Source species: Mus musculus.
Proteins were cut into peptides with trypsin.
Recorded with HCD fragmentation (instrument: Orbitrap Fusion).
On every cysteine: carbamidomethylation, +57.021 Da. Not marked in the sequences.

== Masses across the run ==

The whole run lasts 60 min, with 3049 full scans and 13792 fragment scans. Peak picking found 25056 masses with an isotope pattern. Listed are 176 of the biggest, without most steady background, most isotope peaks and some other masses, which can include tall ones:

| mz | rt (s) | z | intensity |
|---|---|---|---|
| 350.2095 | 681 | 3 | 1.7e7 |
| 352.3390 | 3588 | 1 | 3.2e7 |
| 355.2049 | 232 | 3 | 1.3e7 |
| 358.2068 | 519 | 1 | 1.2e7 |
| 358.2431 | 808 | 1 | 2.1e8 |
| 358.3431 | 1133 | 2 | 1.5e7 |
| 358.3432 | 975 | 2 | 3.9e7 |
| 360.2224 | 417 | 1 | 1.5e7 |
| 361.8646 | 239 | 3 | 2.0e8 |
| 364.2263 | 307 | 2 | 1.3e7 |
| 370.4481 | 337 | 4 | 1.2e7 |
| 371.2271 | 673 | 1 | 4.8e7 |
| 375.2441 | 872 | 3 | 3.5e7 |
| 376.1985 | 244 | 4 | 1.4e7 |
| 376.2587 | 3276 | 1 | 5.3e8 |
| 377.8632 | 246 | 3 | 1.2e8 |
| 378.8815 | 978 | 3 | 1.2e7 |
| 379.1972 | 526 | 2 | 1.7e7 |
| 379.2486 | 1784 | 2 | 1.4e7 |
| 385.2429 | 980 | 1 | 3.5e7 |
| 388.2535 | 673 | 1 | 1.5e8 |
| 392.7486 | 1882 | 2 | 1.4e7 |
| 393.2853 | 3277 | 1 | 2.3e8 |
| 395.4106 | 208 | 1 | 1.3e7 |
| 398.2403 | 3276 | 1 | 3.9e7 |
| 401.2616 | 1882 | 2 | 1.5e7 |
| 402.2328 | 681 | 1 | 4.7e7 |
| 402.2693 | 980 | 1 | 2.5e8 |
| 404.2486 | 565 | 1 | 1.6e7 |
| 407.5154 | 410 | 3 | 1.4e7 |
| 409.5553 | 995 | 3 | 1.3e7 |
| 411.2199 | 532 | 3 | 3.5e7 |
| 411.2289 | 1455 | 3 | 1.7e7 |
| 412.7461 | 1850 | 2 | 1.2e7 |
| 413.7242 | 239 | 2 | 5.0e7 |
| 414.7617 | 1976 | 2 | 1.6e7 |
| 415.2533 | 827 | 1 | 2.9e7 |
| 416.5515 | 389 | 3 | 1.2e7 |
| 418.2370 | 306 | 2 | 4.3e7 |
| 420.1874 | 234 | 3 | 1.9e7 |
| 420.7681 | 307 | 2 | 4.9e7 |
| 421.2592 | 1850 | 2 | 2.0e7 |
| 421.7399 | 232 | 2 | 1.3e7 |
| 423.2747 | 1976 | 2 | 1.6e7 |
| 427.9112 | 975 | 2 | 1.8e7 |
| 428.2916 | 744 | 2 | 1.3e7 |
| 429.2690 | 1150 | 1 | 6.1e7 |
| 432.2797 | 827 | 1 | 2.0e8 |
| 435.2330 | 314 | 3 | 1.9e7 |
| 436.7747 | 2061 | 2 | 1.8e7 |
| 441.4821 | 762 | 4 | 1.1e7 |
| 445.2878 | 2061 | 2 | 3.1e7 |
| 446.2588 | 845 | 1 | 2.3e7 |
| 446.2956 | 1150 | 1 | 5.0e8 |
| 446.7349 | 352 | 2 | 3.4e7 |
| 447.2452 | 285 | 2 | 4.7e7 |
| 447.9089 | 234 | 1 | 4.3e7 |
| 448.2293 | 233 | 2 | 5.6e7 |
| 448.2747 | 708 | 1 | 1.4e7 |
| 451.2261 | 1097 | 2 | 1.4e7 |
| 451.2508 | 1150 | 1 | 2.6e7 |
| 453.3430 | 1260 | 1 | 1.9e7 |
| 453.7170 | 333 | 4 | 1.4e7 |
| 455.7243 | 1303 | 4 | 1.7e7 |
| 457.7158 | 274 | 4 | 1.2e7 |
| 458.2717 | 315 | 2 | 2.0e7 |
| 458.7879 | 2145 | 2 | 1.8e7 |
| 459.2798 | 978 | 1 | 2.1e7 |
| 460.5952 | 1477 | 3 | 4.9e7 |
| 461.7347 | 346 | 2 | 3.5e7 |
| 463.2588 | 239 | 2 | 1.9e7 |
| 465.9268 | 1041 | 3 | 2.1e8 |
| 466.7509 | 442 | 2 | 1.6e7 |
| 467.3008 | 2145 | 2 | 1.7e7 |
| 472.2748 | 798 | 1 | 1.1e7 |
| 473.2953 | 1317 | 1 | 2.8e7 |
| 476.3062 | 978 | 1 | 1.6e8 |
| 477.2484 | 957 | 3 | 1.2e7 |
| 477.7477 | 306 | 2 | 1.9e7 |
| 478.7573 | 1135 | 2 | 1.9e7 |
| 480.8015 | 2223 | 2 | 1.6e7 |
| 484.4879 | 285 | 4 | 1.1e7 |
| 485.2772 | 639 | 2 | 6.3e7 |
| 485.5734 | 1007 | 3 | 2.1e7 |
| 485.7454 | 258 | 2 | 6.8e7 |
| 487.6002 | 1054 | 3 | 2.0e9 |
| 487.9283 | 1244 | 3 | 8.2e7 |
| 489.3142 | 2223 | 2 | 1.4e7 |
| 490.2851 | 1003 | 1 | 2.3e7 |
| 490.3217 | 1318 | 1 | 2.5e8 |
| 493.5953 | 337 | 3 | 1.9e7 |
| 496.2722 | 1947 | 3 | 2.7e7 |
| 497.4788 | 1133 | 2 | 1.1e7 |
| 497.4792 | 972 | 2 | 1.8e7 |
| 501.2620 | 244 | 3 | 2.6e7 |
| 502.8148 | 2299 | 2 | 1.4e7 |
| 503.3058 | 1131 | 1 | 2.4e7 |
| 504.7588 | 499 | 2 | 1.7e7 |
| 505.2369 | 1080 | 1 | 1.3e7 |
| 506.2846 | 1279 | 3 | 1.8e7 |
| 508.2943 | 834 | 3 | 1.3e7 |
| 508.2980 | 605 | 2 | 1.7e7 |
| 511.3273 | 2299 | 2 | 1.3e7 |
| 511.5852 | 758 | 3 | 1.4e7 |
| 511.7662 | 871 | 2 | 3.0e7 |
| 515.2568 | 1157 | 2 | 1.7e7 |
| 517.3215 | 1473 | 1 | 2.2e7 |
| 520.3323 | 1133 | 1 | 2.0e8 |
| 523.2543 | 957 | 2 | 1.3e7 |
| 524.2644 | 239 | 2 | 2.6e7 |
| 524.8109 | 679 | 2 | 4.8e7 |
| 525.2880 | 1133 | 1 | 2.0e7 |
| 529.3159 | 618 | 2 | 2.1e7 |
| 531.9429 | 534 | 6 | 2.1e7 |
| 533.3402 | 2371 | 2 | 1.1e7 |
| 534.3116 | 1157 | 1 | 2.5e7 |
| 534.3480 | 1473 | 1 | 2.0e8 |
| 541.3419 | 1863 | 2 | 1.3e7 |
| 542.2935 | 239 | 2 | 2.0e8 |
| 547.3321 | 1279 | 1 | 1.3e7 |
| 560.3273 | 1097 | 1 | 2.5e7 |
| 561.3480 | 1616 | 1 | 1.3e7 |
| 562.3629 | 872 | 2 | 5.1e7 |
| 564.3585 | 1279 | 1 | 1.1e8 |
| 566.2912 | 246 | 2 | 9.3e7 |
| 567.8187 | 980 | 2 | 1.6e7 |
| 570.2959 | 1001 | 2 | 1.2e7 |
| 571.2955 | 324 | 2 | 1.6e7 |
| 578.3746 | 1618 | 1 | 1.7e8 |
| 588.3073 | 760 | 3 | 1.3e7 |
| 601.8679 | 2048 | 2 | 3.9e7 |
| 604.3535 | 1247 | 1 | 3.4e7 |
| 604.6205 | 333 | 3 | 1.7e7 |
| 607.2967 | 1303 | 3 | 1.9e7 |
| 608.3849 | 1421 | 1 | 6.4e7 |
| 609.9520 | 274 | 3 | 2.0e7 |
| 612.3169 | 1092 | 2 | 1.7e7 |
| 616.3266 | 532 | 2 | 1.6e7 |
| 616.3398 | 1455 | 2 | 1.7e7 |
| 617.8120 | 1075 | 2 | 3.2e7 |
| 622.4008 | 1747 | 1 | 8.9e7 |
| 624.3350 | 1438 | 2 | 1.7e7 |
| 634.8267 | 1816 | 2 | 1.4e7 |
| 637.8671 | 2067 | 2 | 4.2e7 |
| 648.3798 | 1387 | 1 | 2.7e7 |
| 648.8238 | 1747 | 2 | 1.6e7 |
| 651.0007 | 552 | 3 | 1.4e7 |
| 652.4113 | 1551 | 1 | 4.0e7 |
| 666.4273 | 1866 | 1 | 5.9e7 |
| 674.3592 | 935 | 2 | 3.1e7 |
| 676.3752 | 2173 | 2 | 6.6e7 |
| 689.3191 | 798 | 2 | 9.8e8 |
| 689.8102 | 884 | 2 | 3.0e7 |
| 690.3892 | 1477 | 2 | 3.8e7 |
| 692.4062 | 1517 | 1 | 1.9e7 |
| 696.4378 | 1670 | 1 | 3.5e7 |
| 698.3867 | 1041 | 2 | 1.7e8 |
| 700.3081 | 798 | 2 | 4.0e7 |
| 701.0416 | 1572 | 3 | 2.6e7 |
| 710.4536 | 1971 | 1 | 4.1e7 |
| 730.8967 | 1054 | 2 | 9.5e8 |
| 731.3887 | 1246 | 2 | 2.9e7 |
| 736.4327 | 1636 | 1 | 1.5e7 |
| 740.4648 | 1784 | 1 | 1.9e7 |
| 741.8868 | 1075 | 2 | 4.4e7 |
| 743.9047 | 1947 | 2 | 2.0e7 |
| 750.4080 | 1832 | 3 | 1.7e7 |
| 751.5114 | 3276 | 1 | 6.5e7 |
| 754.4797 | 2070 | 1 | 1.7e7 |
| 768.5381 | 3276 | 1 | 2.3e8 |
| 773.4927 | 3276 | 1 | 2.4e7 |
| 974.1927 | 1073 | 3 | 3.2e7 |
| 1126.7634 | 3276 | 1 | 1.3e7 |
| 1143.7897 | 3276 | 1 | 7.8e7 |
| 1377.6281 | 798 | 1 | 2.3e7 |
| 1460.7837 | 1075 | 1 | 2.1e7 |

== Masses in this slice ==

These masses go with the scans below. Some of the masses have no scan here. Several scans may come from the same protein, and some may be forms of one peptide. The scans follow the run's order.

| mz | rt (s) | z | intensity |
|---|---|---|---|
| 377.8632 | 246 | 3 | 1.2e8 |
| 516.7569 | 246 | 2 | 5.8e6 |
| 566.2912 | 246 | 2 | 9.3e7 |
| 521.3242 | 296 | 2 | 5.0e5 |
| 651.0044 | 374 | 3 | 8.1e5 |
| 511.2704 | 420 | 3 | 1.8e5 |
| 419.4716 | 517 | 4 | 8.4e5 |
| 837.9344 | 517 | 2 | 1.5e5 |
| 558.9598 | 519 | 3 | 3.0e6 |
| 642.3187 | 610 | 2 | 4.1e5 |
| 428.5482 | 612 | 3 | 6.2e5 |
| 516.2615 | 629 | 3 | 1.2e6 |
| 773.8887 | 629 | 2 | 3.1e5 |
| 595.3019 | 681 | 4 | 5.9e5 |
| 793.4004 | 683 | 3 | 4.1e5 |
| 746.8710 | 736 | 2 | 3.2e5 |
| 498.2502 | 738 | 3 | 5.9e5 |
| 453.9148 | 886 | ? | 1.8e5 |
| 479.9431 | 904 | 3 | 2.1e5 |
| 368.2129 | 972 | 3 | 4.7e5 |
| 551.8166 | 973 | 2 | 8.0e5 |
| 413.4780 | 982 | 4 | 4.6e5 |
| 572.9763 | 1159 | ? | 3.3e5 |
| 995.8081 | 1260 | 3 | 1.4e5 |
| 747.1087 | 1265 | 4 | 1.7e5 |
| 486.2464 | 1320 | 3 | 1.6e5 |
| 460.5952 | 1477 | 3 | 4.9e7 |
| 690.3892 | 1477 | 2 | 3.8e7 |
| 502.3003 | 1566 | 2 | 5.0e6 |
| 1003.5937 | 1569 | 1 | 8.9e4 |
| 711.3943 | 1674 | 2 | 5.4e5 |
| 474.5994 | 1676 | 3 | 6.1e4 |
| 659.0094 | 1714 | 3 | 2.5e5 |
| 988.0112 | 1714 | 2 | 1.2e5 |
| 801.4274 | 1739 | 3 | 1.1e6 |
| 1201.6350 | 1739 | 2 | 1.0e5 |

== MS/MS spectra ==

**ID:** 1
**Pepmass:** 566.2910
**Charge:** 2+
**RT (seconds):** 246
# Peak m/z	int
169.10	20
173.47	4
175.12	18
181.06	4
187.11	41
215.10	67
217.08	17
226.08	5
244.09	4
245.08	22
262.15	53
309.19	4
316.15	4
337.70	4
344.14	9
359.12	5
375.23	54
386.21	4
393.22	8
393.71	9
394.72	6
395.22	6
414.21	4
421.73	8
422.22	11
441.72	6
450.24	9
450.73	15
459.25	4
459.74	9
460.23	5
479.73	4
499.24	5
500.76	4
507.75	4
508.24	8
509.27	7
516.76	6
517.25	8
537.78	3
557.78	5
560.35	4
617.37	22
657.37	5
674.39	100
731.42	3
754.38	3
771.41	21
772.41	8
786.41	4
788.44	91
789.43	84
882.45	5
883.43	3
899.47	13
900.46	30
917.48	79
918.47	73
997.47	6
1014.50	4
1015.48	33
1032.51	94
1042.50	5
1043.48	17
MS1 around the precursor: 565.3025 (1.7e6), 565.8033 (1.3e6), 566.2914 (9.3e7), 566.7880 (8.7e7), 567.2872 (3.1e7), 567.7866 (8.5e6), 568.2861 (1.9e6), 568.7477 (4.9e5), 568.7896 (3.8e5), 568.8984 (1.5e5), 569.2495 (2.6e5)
Interpreted peaks: y1 (175.12), y2 (262.15), y3 (375.23), y4 (617.37), y4(2+) (309.19), y5 (674.39), y5(2+) (337.70), y6 (788.44), y6(2+) (394.72), y7 (917.48), y7(2+) (459.25), y8 (1032.51), y8(2+) (516.76), b2 (215.10), b3 (344.14), y5-NH3 (657.37), y6-NH3 (771.41), y6-NH3(2+) (386.21), y7-H2O (899.47), y7-NH3 (900.46), y7-H2O(2+) (450.24), y7-NH3(2+) (450.73), y8-H2O (1014.50), y8-NH3 (1015.48), y8-H2O(2+) (507.75), y8-NH3(2+) (508.24), a2 (187.11), a3 (316.15), prec-NH3(2+) (557.78), internal DE-CO (217.08), internal EN-H2O (226.08), internal EN (244.09), internal DE (245.08), internal DEN (359.12), internal NGK[GG] (414.21)
Proposed sequence: VDENGK[GG]ISR (99%)
Protein: Ubiquitin-ribosomal protein eS31 fusion protein (Rps27a, P62983)

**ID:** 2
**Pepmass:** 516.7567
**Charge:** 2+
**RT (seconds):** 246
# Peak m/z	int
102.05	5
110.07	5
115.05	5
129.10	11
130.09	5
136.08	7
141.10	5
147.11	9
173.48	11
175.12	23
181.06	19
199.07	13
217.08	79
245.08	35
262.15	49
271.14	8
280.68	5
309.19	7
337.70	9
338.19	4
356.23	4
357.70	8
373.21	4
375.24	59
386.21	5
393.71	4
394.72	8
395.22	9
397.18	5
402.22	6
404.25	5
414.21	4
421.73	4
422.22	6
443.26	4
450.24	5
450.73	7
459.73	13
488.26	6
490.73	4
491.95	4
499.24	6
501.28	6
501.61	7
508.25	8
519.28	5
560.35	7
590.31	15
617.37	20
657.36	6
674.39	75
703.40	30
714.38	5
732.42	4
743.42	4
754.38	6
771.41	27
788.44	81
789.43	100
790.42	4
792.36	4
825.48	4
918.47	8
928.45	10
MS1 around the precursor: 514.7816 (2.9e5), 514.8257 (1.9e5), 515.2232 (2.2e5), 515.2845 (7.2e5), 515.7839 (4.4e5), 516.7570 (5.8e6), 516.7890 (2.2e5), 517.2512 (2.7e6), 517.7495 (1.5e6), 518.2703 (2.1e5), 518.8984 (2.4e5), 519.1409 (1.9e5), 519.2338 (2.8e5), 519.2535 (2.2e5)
Against scan 1, the neutral mass is about 99.07 Da lighter. The two peak together, so the shorter may have broken off the longer in the ion source. Shared peaks include that scan's y2, y3, y4, y4(2+), y5, y5(2+), y6 and y6(2+). Shifted by that mass: that scan's b3 to 245.08 (b2 here).
Interpreted peaks: y1 (175.12), y2 (262.15), y3 (375.24), y4 (617.37), y4(2+) (309.19), y5 (674.39), y5(2+) (337.70), y6 (788.44), y6(2+) (394.72), b2 (245.08), y5-NH3 (657.36), y6-NH3 (771.41), y6-NH3(2+) (386.21), y7-H2O(2+) (450.24), y7-NH3(2+) (450.73), a2 (217.08), prec-NH3(2+) (508.25), internal K[GG]I (356.23), internal NGK[GG] (414.21), immonium E (102.05)
Proposed sequence: DENGK[GG]ISR (99%)
Protein: Ubiquitin-ribosomal protein eS31 fusion protein (Rps27a, P62983)

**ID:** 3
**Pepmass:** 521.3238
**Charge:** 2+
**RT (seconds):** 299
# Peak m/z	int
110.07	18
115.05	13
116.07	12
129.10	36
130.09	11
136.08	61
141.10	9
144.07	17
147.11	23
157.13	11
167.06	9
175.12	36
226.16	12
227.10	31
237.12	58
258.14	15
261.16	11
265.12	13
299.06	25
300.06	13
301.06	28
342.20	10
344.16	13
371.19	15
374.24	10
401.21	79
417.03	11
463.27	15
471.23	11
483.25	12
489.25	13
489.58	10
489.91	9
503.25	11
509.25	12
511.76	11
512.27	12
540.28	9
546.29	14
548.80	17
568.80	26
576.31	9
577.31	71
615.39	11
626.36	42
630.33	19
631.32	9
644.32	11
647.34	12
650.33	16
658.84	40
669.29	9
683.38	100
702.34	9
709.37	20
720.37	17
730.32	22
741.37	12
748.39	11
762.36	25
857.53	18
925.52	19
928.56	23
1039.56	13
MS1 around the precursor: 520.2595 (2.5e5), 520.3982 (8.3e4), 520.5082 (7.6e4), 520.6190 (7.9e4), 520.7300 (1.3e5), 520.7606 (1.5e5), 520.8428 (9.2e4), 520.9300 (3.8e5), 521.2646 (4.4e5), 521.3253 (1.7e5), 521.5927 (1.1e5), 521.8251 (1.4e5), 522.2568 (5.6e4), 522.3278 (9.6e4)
Interpreted peaks: y1 (147.11), y3 (374.24), y5 (615.39), y6 (857.53), y7 (928.56), y1-H2O (129.10), y1-NH3 (130.09), y2-NH3 (258.14), a2 (157.13)
Proposed sequence: IAK[GG]QIVQK (90%)
Protein: Ubiquitin-conjugating enzyme E2 G2 (Ube2g2, P60605)

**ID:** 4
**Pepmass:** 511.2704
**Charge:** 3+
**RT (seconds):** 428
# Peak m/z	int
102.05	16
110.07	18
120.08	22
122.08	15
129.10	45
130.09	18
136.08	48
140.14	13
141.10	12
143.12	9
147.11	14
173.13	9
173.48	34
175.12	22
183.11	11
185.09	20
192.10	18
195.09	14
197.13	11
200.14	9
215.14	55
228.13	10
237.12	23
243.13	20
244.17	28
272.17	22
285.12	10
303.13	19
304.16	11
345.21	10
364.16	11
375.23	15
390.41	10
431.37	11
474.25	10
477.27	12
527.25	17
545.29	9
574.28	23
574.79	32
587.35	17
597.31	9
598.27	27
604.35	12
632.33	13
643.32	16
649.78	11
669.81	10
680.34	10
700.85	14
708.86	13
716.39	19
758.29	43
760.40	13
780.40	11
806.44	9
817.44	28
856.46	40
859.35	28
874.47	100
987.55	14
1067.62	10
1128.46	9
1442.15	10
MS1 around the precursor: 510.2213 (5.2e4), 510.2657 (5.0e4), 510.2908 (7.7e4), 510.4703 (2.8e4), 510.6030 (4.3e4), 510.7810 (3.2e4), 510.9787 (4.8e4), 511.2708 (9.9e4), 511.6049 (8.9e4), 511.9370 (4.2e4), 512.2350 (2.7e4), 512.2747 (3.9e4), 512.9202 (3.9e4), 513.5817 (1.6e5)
Interpreted peaks: y1 (147.11), y2 (244.17), y3 (345.21), y4 (587.35), y5 (716.39), y6 (817.44), y7 (874.47), y8 (987.55), b2 (243.13), y1-H2O (129.10), y1-NH3 (130.09), y7-H2O (856.46), y12-H2O(2+) (700.85), b5-H2O (527.25), a2 (215.14), internal STN-H2O (285.12), internal STN (303.13), internal TEK[GG]T (574.28), immonium E (102.05)
Proposed sequence: LESTNIGTEK[GG]TPK (99%)
Protein: Solute carrier family 35 member F5 (Slc35f5, Q8R314)

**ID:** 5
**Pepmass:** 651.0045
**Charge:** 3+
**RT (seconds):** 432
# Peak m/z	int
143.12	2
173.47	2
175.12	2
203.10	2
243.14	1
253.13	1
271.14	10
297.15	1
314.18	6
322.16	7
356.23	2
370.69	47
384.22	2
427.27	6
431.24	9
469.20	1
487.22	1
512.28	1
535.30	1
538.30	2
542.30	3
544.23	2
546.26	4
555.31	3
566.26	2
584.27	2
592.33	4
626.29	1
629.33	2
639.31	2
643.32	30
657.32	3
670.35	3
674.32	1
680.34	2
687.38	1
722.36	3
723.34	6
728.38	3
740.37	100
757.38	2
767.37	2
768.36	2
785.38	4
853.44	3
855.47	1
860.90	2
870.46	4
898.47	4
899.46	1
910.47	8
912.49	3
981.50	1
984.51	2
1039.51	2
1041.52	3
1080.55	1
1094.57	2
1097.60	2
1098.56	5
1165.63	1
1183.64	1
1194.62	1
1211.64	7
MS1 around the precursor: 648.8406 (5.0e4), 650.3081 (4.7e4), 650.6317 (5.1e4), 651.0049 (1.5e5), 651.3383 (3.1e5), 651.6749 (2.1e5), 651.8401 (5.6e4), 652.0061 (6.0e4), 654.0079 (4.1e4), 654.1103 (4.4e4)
Interpreted peaks: y1 (175.12), y3 (431.24), y4 (546.26), y5 (643.32), y5(2+) (322.16), y6 (740.37), y6(2+) (370.69), y8 (910.47), y9 (1039.51), b2 (314.18), b3 (427.27), b5 (670.35), b6 (912.49), b7 (1041.52), b8 (1098.56), b9 (1211.64), y5-NH3 (626.29), y6-H2O (722.36), y6-NH3 (723.34), b2-NH3 (297.15), b4-NH3 (538.30), b8-H2O (1080.55), b9-NH3 (1194.62), a9 (1183.64), internal PDQQ (469.20), internal K[GG]EGI (542.30), internal DK[GG]EG (544.23), internal PPDQQ (566.26)
Proposed sequence: AK[GG]IQDK[GG]EGIPPDQQR (85%); or another sequence or form (15%)
Protein: Ubiquitin-ribosomal protein eS31 fusion protein (Rps27a, P62983) (or a close relative)

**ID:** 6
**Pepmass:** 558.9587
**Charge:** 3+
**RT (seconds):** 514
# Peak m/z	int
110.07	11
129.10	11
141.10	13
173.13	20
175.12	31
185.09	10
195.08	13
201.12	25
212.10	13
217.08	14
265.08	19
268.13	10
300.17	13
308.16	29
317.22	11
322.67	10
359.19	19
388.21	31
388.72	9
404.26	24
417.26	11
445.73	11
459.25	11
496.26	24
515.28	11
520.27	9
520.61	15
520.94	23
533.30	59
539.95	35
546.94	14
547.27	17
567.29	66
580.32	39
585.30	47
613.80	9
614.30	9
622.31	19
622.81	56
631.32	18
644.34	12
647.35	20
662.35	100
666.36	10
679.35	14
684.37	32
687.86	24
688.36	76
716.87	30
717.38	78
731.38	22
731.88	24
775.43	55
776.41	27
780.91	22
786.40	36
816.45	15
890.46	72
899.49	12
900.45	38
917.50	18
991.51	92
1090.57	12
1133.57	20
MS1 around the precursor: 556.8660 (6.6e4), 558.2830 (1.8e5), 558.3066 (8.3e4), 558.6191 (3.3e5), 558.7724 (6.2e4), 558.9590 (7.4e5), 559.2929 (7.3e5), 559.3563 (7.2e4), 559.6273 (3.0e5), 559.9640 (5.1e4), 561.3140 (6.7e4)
Interpreted peaks: y1 (175.12), y3 (404.26), y4 (533.30), y5 (662.35), y6 (775.43), y7 (890.46), y7(2+) (445.73), y8 (991.51), y8(2+) (496.26), y9 (1090.57), y12(2+) (688.36), y13(2+) (716.87), b2 (300.17), b5 (585.30), b6 (684.37), b8 (900.45), y5-H2O (644.34), y5-H2O(2+) (322.67), y11-NH3(2+) (631.32), y12-H2O(2+) (679.35), b5-H2O (567.29), b6-H2O (666.36), internal TV-CO (173.13), internal PS (185.09), internal TV (201.12), internal TD (217.08), internal ETK (359.19)
Proposed sequence: K[GG]GPSTVTDLEETKR (99%)
Protein: AP-2 complex subunit alpha-2 (Ap2a2, P17427)

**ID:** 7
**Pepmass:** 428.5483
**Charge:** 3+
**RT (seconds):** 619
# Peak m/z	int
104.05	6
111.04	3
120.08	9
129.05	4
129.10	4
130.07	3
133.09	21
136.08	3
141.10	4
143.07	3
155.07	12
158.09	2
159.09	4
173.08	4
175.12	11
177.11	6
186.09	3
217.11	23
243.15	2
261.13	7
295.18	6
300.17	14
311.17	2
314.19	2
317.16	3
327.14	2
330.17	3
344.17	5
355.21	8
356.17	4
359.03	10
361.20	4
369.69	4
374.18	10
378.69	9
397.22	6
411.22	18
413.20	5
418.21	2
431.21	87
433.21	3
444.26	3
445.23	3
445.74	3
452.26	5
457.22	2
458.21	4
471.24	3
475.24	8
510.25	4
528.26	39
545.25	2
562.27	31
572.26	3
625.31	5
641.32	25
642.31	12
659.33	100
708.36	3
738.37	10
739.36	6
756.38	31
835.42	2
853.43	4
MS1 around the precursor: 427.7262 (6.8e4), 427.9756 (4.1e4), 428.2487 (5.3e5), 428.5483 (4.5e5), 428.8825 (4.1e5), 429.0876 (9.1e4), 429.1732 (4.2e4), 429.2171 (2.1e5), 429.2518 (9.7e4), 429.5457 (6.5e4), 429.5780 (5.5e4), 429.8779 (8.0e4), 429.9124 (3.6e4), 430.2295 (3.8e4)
Interpreted peaks: y1 (175.12), y2 (361.20), y3 (475.24), y4 (562.27), y5 (659.33), y5(2+) (330.17), y6 (756.38), y6(2+) (378.69), y7 (853.43), b2 (300.17), b3 (431.21), b4 (528.26), b5 (625.31), y1-NH3 (158.09), y2-NH3 (344.17), y3-NH3 (458.21), y4-NH3 (545.25), y5-H2O (641.32), y6-H2O (738.37), y6-H2O(2+) (369.69), y7-H2O (835.42), y7-H2O(2+) (418.21), b3-H2O (413.20), b4-H2O (510.25), immonium M (104.05), immonium W (159.09)
Proposed sequence: K[GG]GMPPPSNWR (99%)
Protein: Catenin delta-1 (Ctnnd1, P30999)

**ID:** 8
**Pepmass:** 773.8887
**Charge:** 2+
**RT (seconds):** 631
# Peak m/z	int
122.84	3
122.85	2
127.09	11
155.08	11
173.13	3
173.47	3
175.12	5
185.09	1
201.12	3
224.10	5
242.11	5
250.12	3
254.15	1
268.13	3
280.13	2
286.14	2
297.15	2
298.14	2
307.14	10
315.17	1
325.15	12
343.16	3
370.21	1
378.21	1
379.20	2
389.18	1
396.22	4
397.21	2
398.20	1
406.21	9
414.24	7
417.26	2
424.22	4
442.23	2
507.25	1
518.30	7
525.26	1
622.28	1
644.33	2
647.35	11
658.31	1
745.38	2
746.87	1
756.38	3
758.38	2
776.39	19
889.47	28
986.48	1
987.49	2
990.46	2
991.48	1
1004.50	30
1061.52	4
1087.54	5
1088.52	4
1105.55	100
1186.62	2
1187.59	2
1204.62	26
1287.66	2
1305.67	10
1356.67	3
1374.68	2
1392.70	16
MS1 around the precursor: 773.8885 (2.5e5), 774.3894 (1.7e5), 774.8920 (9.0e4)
Interpreted peaks: y1 (175.12), y2 (417.26), y3 (518.30), y4 (647.35), y5 (776.39), y6 (889.47), y7 (1004.50), y8 (1105.55), y9 (1204.62), y10 (1305.67), y11 (1392.70), y12(2+) (745.38), b2 (155.08), b3 (242.11), b4 (343.16), b5 (442.23), b7 (658.31), y5-H2O (758.38), y7-H2O (986.48), y8-H2O (1087.54), y8-NH3 (1088.52), y9-H2O (1186.62), y9-NH3 (1187.59), y10-H2O (1287.66), y10-H2O(2+) (644.33), y11-H2O (1374.68), b3-H2O (224.10), b4-H2O (325.15), b5-H2O (424.22), b6-H2O (525.26), a2 (127.09), a4 (315.17), a5 (414.24), internal TV-CO (173.13), internal PS (185.09), internal TV (201.12), internal PST-H2O (268.13), internal PST (286.14)
Proposed sequence: GPSTVTDLEETK[GG]R (99%)
Protein: AP-2 complex subunit alpha-2 (Ap2a2, P17427)

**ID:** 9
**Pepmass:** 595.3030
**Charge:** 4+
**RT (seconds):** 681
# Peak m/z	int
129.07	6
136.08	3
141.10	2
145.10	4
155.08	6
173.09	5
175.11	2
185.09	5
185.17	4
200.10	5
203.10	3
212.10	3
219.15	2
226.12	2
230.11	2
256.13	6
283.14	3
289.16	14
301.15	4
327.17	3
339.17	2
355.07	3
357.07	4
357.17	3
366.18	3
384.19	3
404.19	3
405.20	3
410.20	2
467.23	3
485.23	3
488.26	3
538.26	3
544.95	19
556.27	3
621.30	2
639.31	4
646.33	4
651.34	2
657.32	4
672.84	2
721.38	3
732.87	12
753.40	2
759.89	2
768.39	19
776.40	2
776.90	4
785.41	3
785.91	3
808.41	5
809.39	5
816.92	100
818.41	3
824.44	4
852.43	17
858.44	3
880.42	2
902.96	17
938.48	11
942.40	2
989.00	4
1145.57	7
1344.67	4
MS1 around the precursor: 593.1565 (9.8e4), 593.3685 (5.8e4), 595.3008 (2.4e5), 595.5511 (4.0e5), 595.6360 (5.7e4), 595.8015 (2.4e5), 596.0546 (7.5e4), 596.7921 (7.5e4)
Interpreted peaks: y2 (289.16), y3 (404.19), y4 (646.33), y5 (809.39), y5(2+) (405.20), y6 (880.42), y9 (1145.57), y10(2+) (651.34), y11(2+) (732.87), y12(2+) (768.39), y13(2+) (816.92), y13(3+) (544.95), y14(2+) (852.43), y15(2+) (902.96), y16(2+) (938.48), y17(2+) (989.00), b2 (129.07), b3 (200.10), b4 (301.15), b17(2+) (785.41), y7-H2O(2+) (467.23), y13-NH3(2+) (808.41), b4-H2O (283.14), b5-H2O (384.19), b6-H2O (485.23), b7-H2O (556.27), b8-H2O (657.32), b17-H2O(2+) (776.40), internal AT-CO (145.10), internal AT-H2O (155.08), internal AT (173.09), internal TT-H2O (185.09), internal TT (203.10), internal GAT-H2O (212.10), internal GAT (230.11), internal PAYR (488.26), immonium Y (136.08), b17-H2O(2+) iso1 (776.90), b17(2+) iso1 (785.91)
Proposed sequence: AGATTTATAPAYRPPAAYK[GG]DNR (99%)
Protein: Claudin-14 (Cldn14, Q9Z0S3)

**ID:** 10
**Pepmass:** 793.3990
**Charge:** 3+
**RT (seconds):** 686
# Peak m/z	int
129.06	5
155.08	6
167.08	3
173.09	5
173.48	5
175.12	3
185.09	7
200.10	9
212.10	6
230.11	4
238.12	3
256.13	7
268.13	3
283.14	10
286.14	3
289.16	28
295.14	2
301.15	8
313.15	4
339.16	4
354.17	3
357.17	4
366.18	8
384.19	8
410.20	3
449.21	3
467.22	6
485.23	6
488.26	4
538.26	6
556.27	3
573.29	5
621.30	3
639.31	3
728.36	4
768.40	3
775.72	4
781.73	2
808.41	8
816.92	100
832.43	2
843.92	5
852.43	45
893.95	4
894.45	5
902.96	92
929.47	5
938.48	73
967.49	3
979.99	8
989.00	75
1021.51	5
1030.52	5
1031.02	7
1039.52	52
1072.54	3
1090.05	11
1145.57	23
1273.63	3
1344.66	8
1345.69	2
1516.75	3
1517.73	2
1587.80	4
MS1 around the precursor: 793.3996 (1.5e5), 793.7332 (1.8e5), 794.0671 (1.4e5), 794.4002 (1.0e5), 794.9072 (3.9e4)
Same neutral mass as scan 9, at another charge and at about the same time. Recurring here: that scan's b4, y2, y9, y13(2+), y14(2+), y15(2+), y16(2+) and y17(2+).
Interpreted peaks: y1 (175.12), y2 (289.16), y9 (1145.57), y9(2+) (573.29), y13(2+) (816.92), y14(2+) (852.43), y15(2+) (902.96), y16(2+) (938.48), y17(2+) (989.00), y18(2+) (1039.52), y19(2+) (1090.05), b2 (129.06), b3 (200.10), b4 (301.15), y8-H2O (1030.52), y13-NH3(2+) (808.41), y14-NH3(2+) (843.92), y15-H2O(2+) (893.95), y15-NH3(2+) (894.45), y16-H2O(2+) (929.47), y17-H2O(2+) (979.99), b4-H2O (283.14), b5-H2O (384.19), b6-H2O (485.23), b7-H2O (556.27), b9-H2O (728.36), internal AT-H2O (155.08), internal AT (173.09), internal GAT-H2O (212.10), internal GAT (230.11), internal PAYR (488.26)
Proposed sequence: AGATTTATAPAYRPPAAYK[GG]DNR (99%)
Protein: Claudin-14 (Cldn14, Q9Z0S3)

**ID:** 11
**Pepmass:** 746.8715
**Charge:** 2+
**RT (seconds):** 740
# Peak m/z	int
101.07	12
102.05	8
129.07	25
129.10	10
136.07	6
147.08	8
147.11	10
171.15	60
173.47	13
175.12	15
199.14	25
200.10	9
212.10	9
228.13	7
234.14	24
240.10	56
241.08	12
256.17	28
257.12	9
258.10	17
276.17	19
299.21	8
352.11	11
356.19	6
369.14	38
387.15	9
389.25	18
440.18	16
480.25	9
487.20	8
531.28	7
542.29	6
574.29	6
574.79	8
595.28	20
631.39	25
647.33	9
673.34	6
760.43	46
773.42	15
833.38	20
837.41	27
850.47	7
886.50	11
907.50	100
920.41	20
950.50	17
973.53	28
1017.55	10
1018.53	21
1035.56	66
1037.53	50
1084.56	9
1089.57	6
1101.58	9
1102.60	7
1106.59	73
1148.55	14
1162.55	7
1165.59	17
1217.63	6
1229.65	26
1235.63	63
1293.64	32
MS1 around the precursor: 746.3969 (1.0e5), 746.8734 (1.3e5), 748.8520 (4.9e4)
Interpreted peaks: y1 (175.12), y2 (276.17), y3 (389.25), y4 (631.39), y5 (760.43), y6 (907.50), y7 (1035.56), y8 (1106.59), y9 (1235.63), b2 (258.10), b3 (387.15), y7-H2O (1017.55), y7-NH3 (1018.53), y8-NH3 (1089.57), y9-H2O (1217.63), y10-H2O(2+) (673.34), b2-H2O (240.10), b2-NH3 (241.08), b3-H2O (369.14), b4-H2O (440.18), a1 (102.05), internal AQ (200.10), immonium Q (101.07)
Proposed sequence: EQEAQFEK[GG]LTR (99%)
Protein: Catenin delta-1 (Ctnnd1, P30999)

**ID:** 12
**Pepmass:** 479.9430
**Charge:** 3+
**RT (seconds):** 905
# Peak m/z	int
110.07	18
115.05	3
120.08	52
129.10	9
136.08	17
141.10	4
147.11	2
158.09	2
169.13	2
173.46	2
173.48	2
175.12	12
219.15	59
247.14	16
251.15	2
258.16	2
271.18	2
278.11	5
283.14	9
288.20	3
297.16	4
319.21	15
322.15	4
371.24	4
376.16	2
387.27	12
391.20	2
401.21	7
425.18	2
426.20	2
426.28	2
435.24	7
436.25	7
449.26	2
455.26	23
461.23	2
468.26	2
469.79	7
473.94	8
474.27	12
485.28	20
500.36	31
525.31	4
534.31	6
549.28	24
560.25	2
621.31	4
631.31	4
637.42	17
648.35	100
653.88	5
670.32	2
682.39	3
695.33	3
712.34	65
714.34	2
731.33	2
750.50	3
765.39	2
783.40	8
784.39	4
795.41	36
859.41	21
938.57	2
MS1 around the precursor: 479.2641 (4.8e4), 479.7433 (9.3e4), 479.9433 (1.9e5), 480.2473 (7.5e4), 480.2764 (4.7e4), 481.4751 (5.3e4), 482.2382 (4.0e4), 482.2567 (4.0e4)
Interpreted peaks: y1 (175.12), y2 (288.20), y3 (387.27), y4 (500.36), y5 (637.42), y5(2+) (319.21), y6 (750.50), y7(2+) (426.28), y8(2+) (469.79), y9(2+) (534.31), b6(2+) (401.21), y1-NH3 (158.09), y2-NH3 (271.18), y9-H2O(2+) (525.31), b5-H2O (670.32), b6-H2O (783.40), prec-H2O(3+) (473.94), prec-NH3(3+) (474.27), immonium H (110.07)
Proposed sequence: QK[GG]ESTLHLVLR (99%)
Protein: Ubiquitin-ribosomal protein eS31 fusion protein (Rps27a, P62983) (or a close relative)

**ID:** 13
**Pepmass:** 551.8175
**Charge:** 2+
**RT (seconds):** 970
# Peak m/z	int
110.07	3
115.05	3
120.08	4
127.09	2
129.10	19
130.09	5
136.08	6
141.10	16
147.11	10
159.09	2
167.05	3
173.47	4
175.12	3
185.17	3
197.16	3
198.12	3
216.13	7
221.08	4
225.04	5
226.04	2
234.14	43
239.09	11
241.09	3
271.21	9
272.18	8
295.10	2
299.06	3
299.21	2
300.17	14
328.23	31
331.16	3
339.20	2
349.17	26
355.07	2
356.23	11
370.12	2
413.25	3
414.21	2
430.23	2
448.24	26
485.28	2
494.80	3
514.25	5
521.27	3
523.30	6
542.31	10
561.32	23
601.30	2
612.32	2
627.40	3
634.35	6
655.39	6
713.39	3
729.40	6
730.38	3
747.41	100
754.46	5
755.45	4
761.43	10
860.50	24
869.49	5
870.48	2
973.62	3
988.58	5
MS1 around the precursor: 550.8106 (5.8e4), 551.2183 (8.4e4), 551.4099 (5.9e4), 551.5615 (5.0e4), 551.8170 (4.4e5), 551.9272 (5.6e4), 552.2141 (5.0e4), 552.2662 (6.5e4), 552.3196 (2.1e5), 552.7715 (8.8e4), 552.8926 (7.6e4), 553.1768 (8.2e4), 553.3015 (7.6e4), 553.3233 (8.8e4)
Interpreted peaks: y1 (147.11), y2 (234.14), y3 (349.17), y4 (448.24), y5 (561.32), y6 (747.41), b2 (356.23), b3 (542.31), b4 (655.39), b5 (754.46), b6 (869.49), y1-H2O (129.10), y1-NH3 (130.09), y2-H2O (216.13), y3-H2O (331.16), y4-H2O (430.23), y6-H2O (729.40), b2-NH3 (339.20), a2 (328.23), internal IW-CO (272.18), internal IW (300.17), internal IWL (413.25), immonium W (159.09)
Proposed sequence: K[GG]IWLVDSK (99%)
Protein: NADP-dependent malic enzyme (Me1, P06801)

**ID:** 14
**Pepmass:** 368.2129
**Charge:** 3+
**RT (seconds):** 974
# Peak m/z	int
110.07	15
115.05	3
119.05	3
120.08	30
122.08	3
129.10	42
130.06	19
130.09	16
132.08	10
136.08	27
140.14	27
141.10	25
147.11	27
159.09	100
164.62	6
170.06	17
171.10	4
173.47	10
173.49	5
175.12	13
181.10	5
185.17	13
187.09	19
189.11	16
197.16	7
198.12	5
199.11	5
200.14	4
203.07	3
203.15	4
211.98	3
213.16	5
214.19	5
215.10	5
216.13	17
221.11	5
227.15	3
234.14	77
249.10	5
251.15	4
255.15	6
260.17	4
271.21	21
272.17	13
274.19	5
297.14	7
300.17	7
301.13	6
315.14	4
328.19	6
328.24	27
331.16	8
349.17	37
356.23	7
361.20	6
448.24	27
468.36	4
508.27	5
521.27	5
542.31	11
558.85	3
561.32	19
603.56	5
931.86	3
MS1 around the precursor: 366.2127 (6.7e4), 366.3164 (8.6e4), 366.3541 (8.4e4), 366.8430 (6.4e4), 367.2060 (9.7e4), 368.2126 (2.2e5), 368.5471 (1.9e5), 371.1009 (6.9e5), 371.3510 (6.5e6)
The same neutral mass as scan 13, at another charge and at about the same time. Shared peaks include scan 13's b2, b3, y1, y2, y3, y4 and y5.
Interpreted peaks: y1 (147.11), y2 (234.14), y3 (349.17), y4 (448.24), y5 (561.32), b2 (356.23), b3 (542.31), y1-H2O (129.10), y1-NH3 (130.09), y2-H2O (216.13), y3-H2O (331.16), a2 (328.24), internal LV-CO (185.17), internal DS (203.07), internal LV (213.16), internal VD (215.10), internal IW-CO (272.17), internal IW (300.17), internal LVD (328.19), immonium W (159.09)
Proposed sequence: K[GG]IWLVDSK (99%)
Protein: NADP-dependent malic enzyme (Me1, P06801)

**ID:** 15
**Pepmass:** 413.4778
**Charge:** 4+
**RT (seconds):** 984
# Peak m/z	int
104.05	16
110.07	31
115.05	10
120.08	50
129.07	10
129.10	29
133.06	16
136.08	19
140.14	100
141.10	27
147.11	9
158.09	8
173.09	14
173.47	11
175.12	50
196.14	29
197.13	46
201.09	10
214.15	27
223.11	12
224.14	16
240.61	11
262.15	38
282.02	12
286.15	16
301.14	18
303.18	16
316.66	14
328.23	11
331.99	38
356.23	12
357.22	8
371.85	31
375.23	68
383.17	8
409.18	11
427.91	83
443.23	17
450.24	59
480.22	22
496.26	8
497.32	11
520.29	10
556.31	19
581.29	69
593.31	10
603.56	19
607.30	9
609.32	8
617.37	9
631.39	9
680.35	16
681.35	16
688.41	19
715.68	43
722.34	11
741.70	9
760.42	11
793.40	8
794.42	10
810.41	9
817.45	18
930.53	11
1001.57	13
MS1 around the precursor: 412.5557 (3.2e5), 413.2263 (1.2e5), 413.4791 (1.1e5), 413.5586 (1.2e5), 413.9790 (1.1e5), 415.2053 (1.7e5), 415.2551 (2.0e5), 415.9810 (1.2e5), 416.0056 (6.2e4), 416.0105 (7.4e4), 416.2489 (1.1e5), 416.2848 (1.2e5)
Interpreted peaks: y1 (175.12), y2 (262.15), y3 (375.23), y4 (617.37), y5 (688.41), y6 (817.45), y7 (930.53), y8 (1001.57), y1-NH3 (158.09), y3-H2O (357.22), b2-H2O (224.14), b6-H2O(2+) (316.66), a2 (214.15), internal SSHA (383.17), internal PSSH (409.18), internal EAK[GG] (443.23), internal PSSHA (480.22), internal LEAK[GG] (556.31), internal PSSHAL (593.31), immonium H (110.07)
Proposed sequence: QLPSSHALEAK[GG]LSR (99%)
Protein: Solute carrier family 35 member F5 (Slc35f5, Q8R314)

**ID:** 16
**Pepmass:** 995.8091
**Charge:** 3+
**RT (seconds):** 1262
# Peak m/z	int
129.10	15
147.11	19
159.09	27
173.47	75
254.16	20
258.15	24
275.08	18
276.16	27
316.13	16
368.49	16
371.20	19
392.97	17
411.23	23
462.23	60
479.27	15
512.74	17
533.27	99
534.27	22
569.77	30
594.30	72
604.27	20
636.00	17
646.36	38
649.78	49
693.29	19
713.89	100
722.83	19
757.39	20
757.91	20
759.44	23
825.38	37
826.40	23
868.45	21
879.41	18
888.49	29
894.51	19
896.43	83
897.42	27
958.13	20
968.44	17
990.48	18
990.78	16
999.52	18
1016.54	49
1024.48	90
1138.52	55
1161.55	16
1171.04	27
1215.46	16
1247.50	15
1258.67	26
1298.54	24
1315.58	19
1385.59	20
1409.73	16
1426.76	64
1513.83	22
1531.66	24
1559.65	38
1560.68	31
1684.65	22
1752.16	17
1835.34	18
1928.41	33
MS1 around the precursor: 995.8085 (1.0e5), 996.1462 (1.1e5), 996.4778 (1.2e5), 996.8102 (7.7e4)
Interpreted peaks: y1 (147.11), y2 (276.16), y3 (462.23), y4 (533.27), y5 (646.36), y6 (759.44), y7 (888.49), y8 (1016.54), y9 (1258.67), y11 (1426.76), y11(2+) (713.89), y12 (1513.83), y12(2+) (757.39), b2 (254.16), b4 (479.27), b5 (594.30), b8 (825.38), b9 (896.43), b10 (1024.48), b10(2+) (512.74), b11 (1138.52), b11(2+) (569.77), b12 (1298.54), b12(2+) (649.78), b13 (1385.59), b13(2+) (693.29), b15 (1559.65), y1-H2O (129.10), y2-H2O (258.15), y8-NH3 (999.52), y11-NH3 (1409.73), b21-H2O(2+) (1161.55), a15 (1531.66), internal NC (275.08), internal WE (316.13), internal K[GG]Q (371.20), internal PAK[GG] (411.23), immonium W (159.09)
Proposed sequence: RPPQDGSSAQNCSSSPAK[GG]QELIAWEK (99%)
Protein: Sodium- and chloride-dependent betaine transporter (Slc6a12, P31651)

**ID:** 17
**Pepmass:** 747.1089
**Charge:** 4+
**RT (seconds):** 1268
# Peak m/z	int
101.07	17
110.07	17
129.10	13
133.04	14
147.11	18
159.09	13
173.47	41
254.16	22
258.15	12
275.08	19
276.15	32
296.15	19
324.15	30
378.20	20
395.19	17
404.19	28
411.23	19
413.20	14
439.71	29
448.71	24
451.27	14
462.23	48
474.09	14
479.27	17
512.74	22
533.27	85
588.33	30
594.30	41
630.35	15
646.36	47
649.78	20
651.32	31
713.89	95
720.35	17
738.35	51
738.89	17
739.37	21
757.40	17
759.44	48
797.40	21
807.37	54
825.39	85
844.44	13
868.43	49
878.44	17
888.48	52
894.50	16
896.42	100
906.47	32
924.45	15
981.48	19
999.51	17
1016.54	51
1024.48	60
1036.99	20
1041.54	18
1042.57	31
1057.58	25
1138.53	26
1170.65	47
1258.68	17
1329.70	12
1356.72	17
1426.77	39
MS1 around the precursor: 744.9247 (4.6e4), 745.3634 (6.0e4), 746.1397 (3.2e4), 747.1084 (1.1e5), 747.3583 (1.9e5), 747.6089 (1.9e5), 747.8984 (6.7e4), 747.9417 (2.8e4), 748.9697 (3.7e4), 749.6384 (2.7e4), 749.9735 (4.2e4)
The same neutral mass as scan 16, at another charge and at about the same time. The peaks in common include scan 16's y5, y6, y7, y8, y9, y11, y11(2+) and y12(2+).
Interpreted peaks: y1 (147.11), y2 (276.15), y3 (462.23), y4 (533.27), y5 (646.36), y6 (759.44), y7 (888.48), y8 (1016.54), y9 (1258.68), y11 (1426.77), y11(2+) (713.89), y12(2+) (757.40), y14(2+) (844.44), y15(2+) (924.45), y16(2+) (981.48), b2 (254.16), b4 (479.27), b5 (594.30), b6 (651.32), b7 (738.35), b8 (825.39), b8(2+) (413.20), b9 (896.42), b9(2+) (448.71), b10 (1024.48), b10(2+) (512.74), b11 (1138.53), b12(2+) (649.78), y1-H2O (129.10), y2-H2O (258.15), y8-NH3 (999.51), y17-NH3(2+) (1036.99), b7-H2O (720.35), b8-H2O (807.37), b8-H2O(2+) (404.19), b9-H2O(2+) (439.71), a9 (868.43), internal NC (275.08), internal PAK[GG] (411.23), immonium Q (101.07), immonium C(cam) (133.04), immonium W (159.09)
Proposed sequence: RPPQDGSSAQNCSSSPAK[GG]QELIAWEK (99%)
Protein: Sodium- and chloride-dependent betaine transporter (Slc6a12, P31651)
Further peaks fit a co-eluting peptide: HWLNQNLPISSGK/2 at m/z 747.40, with b2 (324.15), y4 (378.20), y6 (588.33), y11 (1170.65), y12 (1356.72)

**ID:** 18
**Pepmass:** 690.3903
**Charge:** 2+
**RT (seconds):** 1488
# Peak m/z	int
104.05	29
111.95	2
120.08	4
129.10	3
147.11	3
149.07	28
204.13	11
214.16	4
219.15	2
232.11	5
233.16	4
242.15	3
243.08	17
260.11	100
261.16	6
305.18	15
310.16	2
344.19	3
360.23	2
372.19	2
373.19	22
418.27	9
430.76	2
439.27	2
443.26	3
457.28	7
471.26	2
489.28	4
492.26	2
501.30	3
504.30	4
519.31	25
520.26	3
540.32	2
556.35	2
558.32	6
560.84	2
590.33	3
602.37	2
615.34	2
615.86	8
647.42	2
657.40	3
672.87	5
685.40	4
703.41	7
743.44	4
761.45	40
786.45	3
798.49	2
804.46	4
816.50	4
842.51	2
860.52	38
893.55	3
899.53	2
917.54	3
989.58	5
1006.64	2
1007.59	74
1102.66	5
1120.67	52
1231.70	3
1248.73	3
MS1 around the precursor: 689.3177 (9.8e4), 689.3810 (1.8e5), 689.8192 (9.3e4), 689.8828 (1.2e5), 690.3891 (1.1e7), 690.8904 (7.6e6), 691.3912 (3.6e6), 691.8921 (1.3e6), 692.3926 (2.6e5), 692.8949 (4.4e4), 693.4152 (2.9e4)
Interpreted peaks: y1 (147.11), y2 (204.13), y3 (305.18), y4 (418.27), y5 (519.31), y6 (761.45), y7 (860.52), y7(2+) (430.76), y8 (1007.59), y8(2+) (504.30), y9 (1120.67), y9(2+) (560.84), y10 (1248.73), b2 (260.11), b3 (373.19), b4 (520.26), y1-H2O (129.10), y5-H2O (501.30), y6-H2O (743.44), y7-H2O (842.51), y8-H2O (989.58), y9-H2O (1102.66), y10-NH3 (1231.70), y10-H2O(2+) (615.86), b2-NH3 (243.08), a2 (232.11), a4 (492.26), internal QI-CO (214.16), internal IF-CO (233.16), internal QI (242.15), internal IF (261.16), internal K[GG]T (344.19), internal IFV (360.23), internal K[GG]TL-H2O (439.27), internal VK[GG]T (443.26), internal K[GG]TL (457.28), internal FVK[GG] (489.28), internal VK[GG]TL (556.35), internal K[GG]TLT (558.32), internal FVK[GG]T (590.33), immonium M (104.05), immonium F (120.08)
Proposed sequence: MQIFVK[GG]TLTGK (99%)
Protein: Ubiquitin-ribosomal protein eS31 fusion protein (Rps27a, P62983) (or a close relative)

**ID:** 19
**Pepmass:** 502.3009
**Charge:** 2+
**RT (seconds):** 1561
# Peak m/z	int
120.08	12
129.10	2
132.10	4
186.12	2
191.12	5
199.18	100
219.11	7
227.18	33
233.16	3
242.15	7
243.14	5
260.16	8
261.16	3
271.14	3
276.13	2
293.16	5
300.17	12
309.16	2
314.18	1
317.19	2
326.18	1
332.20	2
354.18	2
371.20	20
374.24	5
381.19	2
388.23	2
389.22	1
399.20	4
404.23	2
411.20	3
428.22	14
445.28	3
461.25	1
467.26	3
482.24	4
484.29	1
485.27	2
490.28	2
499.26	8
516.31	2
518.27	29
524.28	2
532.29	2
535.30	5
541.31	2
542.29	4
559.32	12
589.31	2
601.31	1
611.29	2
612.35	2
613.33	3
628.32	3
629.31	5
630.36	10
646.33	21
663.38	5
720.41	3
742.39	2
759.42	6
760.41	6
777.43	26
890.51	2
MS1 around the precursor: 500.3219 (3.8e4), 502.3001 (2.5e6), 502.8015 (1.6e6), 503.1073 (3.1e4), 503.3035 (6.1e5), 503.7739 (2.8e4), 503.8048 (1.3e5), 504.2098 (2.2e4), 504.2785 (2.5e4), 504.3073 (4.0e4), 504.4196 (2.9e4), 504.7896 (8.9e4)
Interpreted peaks: y1 (132.10), y2 (260.16), y4 (559.32), y5 (630.36), y6 (777.43), y6(2+) (389.22), y7 (890.51), b2 (227.18), b3 (374.24), b4 (445.28), y2-H2O (242.15), y2-NH3 (243.14), y3-NH3 (485.27), y4-H2O (541.31), y4-NH3 (542.29), y5-NH3 (613.33), y6-NH3 (760.41), b5-H2O (484.29), a2 (199.18), internal FA-CO (191.12), internal FA (219.11), internal IF-CO (233.16), internal IF (261.16), internal FAG (276.13), internal GK[GG] (300.17), internal IFA (332.20), internal K[GG]Q (371.20), internal GK[GG]Q (428.22), internal AGK[GG]Q (499.26), internal FAGK[GG] (518.27), immonium F (120.08)
Proposed sequence: LIFAGK[GG]QL (99%)
Protein: Ubiquitin-ribosomal protein eS31 fusion protein (Rps27a, P62983) (or a close relative)

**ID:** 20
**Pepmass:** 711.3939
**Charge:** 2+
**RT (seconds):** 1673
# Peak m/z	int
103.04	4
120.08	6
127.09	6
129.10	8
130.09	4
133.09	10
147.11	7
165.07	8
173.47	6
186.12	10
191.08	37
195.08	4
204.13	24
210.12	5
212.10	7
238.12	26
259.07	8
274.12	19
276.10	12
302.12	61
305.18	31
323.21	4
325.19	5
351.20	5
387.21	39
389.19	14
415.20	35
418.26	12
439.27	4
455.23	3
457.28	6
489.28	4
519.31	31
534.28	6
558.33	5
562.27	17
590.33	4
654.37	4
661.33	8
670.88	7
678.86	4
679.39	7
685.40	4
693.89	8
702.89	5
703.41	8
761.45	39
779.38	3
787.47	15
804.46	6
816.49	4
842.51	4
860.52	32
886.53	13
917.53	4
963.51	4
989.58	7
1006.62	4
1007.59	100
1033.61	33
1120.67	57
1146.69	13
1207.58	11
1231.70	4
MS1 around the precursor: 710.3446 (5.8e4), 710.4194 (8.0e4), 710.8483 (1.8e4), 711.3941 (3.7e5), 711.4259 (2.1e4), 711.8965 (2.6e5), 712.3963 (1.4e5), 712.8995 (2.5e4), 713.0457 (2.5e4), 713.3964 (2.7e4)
Compared with scan 18, the neutral mass is about 42.01 Da heavier. Shared peaks include scan 18's y2, y3, y4, y5, y6, y7, y8 and y9. Shifted by that mass: scan 18's b2 to 302.12, b3 to 415.20, b4 to 562.27.
Interpreted peaks: y1 (147.11), y2 (204.13), y3 (305.18), y4 (418.26), y5 (519.31), y6 (761.45), y7 (860.52), y8 (1007.59), y9 (1120.67), b2 (302.12), b3 (415.20), b4 (562.27), b5 (661.33), y1-H2O (129.10), y1-NH3 (130.09), y2-H2O (186.12), y7-H2O (842.51), y8-H2O (989.58), y10-NH3 (1231.70), a2 (274.12), a3 (387.21), a4 (534.28), prec-NH3(2+) (702.89), internal K[GG]TL-H2O (439.27), internal K[GG]TL (457.28), internal FVK[GG] (489.28), internal K[GG]TLT (558.33), internal FVK[GG]T (590.33), immonium F (120.08)
Proposed sequence: [Acetyl]-MQIFVK[GG]TLTGK (99%)
Protein: Ubiquitin-ribosomal protein eS31 fusion protein (Rps27a, P62983) (or a close relative)

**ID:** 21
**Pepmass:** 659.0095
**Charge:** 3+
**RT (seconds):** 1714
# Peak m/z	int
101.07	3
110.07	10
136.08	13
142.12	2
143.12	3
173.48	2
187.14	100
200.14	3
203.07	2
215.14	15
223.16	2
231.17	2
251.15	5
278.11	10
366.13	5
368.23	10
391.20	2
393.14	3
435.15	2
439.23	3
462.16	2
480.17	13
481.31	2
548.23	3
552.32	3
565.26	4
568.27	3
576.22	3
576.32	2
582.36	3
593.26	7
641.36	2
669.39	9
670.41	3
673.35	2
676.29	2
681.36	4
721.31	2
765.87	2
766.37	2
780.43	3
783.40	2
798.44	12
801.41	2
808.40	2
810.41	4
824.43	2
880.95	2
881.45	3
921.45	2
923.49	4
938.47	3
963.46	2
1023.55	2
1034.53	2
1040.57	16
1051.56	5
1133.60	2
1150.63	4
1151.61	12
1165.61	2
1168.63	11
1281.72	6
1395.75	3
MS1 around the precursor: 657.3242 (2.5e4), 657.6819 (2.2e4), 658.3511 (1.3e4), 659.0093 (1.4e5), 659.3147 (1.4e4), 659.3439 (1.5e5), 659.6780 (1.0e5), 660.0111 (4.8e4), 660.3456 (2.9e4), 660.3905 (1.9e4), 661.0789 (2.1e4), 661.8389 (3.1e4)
Interpreted peaks: y2 (231.17), y3 (368.23), y4 (481.31), y5 (582.36), y6 (669.39), y7 (798.44), y8 (1040.57), y9 (1168.63), y10 (1281.72), y10(2+) (641.36), y11 (1395.75), y14(2+) (880.95), b2 (215.14), y7-H2O (780.43), y8-NH3 (1023.55), y9-H2O (1150.63), y9-NH3 (1151.61), b6-H2O (676.29), a2 (187.14), internal SD (203.07), internal LH-CO (223.16), internal LH (251.15), internal YN (278.11), internal SDY (366.13), internal YNI (391.20), internal DYN (393.14), internal STLH (439.23), internal SDYN (480.17), immonium Q (101.07), immonium H (110.07), immonium Y (136.08)
Proposed sequence: TLSDYNIQK[GG]ESTLHLV (99%)
Protein: Ubiquitin-ribosomal protein eS31 fusion protein (Rps27a, P62983) (or a close relative)

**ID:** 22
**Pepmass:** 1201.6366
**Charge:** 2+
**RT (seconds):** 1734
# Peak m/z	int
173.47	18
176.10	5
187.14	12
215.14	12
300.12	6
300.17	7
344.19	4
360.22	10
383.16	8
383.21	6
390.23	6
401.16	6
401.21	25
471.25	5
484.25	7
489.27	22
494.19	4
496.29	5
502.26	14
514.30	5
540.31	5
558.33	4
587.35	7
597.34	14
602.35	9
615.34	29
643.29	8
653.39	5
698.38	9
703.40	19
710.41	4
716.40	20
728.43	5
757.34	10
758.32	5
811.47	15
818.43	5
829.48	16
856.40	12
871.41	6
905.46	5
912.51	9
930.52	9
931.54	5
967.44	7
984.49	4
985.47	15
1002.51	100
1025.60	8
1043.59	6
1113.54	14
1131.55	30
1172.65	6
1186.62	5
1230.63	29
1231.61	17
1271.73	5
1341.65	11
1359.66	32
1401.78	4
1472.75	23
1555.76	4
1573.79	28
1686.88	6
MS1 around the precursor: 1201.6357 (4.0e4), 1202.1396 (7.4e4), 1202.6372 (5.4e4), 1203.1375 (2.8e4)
Interpreted peaks: y3 (360.22), y4 (489.27), y5 (602.35), y6 (703.40), y7 (818.43), y8 (905.46), y9 (1002.51), y10 (1131.55), y11 (1230.63), y12 (1359.66), y13 (1472.75), y14 (1573.79), y15 (1686.88), b2 (215.14), b5 (615.34), b6 (716.40), b7 (829.48), b8 (930.52), b9 (1043.59), b10 (1172.65), b11 (1271.73), y4-H2O (471.25), y9-H2O (984.49), y10-H2O (1113.54), y12-H2O (1341.65), b5-H2O (597.34), b6-H2O (698.38), b7-H2O (811.47), b8-H2O (912.51), b9-H2O (1025.60), a2 (187.14), a5 (587.35), internal PSD (300.12), internal GK[GG] (300.17), internal TGK[GG]-H2O (383.21), internal PSDT (401.16), internal TGK[GG] (401.21), internal TGK[GG]T (502.26), internal LTGK[GG] (514.30), internal K[GG]TIT (558.33), internal PSDTIE (643.29)
Proposed sequence: TLTGK[GG]TITLEVEPSDTIENVK (99%)
Protein: Ubiquitin-ribosomal protein eS31 fusion protein (Rps27a, P62983) (or a close relative)

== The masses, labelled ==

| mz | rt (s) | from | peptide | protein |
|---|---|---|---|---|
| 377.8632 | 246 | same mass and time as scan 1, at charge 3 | VDENGK[GG]ISR | Rps27a |
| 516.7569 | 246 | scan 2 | DENGK[GG]ISR | Rps27a |
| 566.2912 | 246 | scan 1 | VDENGK[GG]ISR | Rps27a |
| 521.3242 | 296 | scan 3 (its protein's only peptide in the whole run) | IAK[GG]QIVQK | Ube2g2 (rests on one peptide) |
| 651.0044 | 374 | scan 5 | AK[GG]IQDK[GG]EGIPPDQQR | Rps27a (or a close relative) |
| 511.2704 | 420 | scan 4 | LESTNIGTEK[GG]TPK | Slc35f5 |
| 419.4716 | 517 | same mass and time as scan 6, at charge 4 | K[GG]GPSTVTDLEETKR | Ap2a2 |
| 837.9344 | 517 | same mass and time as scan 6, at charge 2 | K[GG]GPSTVTDLEETKR | Ap2a2 |
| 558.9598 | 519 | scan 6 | K[GG]GPSTVTDLEETKR | Ap2a2 |
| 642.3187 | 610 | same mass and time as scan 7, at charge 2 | K[GG]GMPPPSNWR | Ctnnd1 |
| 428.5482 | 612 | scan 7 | K[GG]GMPPPSNWR | Ctnnd1 |
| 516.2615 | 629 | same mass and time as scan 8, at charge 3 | GPSTVTDLEETK[GG]R | Ap2a2 |
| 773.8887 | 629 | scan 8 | GPSTVTDLEETK[GG]R | Ap2a2 |
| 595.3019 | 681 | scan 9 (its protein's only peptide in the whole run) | AGATTTATAPAYRPPAAYK[GG]DNR | Cldn14 (rests on one peptide) |
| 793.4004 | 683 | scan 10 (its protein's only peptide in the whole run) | AGATTTATAPAYRPPAAYK[GG]DNR | Cldn14 (rests on one peptide) |
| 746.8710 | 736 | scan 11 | EQEAQFEK[GG]LTR | Ctnnd1 |
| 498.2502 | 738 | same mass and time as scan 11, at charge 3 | EQEAQFEK[GG]LTR | Ctnnd1 |
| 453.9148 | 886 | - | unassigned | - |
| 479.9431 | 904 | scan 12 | QK[GG]ESTLHLVLR | Rps27a (or a close relative) |
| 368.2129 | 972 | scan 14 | K[GG]IWLVDSK | Me1 |
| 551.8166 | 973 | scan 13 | K[GG]IWLVDSK | Me1 |
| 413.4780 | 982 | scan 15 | QLPSSHALEAK[GG]LSR | Slc35f5 |
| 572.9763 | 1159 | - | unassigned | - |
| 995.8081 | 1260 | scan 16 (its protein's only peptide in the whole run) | RPPQDGSSAQNCSSSPAK[GG]QELIAWEK | Slc6a12 (rests on one peptide) |
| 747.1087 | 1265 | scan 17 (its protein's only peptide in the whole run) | RPPQDGSSAQNCSSSPAK[GG]QELIAWEK | Slc6a12 (rests on one peptide) |
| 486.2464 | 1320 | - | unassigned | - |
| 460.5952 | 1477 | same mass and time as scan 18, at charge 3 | MQIFVK[GG]TLTGK | Rps27a (or a close relative) |
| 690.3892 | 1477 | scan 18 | MQIFVK[GG]TLTGK | Rps27a (or a close relative) |
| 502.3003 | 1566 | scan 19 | LIFAGK[GG]QL | Rps27a (or a close relative) |
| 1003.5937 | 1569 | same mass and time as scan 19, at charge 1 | LIFAGK[GG]QL | Rps27a (or a close relative) |
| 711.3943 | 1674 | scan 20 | [Acetyl]-MQIFVK[GG]TLTGK | Rps27a (or a close relative) |
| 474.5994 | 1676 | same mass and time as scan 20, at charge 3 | [Acetyl]-MQIFVK[GG]TLTGK | Rps27a (or a close relative) |
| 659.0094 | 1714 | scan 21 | TLSDYNIQK[GG]ESTLHLV | Rps27a (or a close relative) |
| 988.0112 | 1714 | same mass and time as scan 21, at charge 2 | TLSDYNIQK[GG]ESTLHLV | Rps27a (or a close relative) |
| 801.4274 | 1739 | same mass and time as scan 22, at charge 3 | TLTGK[GG]TITLEVEPSDTIENVK | Rps27a (or a close relative) |
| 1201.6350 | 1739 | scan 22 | TLTGK[GG]TITLEVEPSDTIENVK | Rps27a (or a close relative) |

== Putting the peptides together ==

- Scans 1, 2, 5, 12, 18, 19, 20, 21 and 22: 8 peptides of Ubiquitin-ribosomal protein eS31 fusion protein (Rps27a, P62983). These scans cover residues 1-50, 55-72 and 108-116 of its 156 residues. 6 of the peptides could also come from a close relative.
- Scans 4 and 15: 2 peptides of Solute carrier family 35 member F5 (Slc35f5, Q8R314). These scans cover residues 178-190 and 204-217 of its 524 residues.
- Scans 6 and 8: 2 peptides of AP-2 complex subunit alpha-2 (Ap2a2, P17427). These scans cover residues 619-632 of its 938 residues.
- Scans 7 and 11: 2 peptides of Catenin delta-1 (Ctnnd1, P30999). These scans cover residues 18-28 and 355-364 of its 938 residues.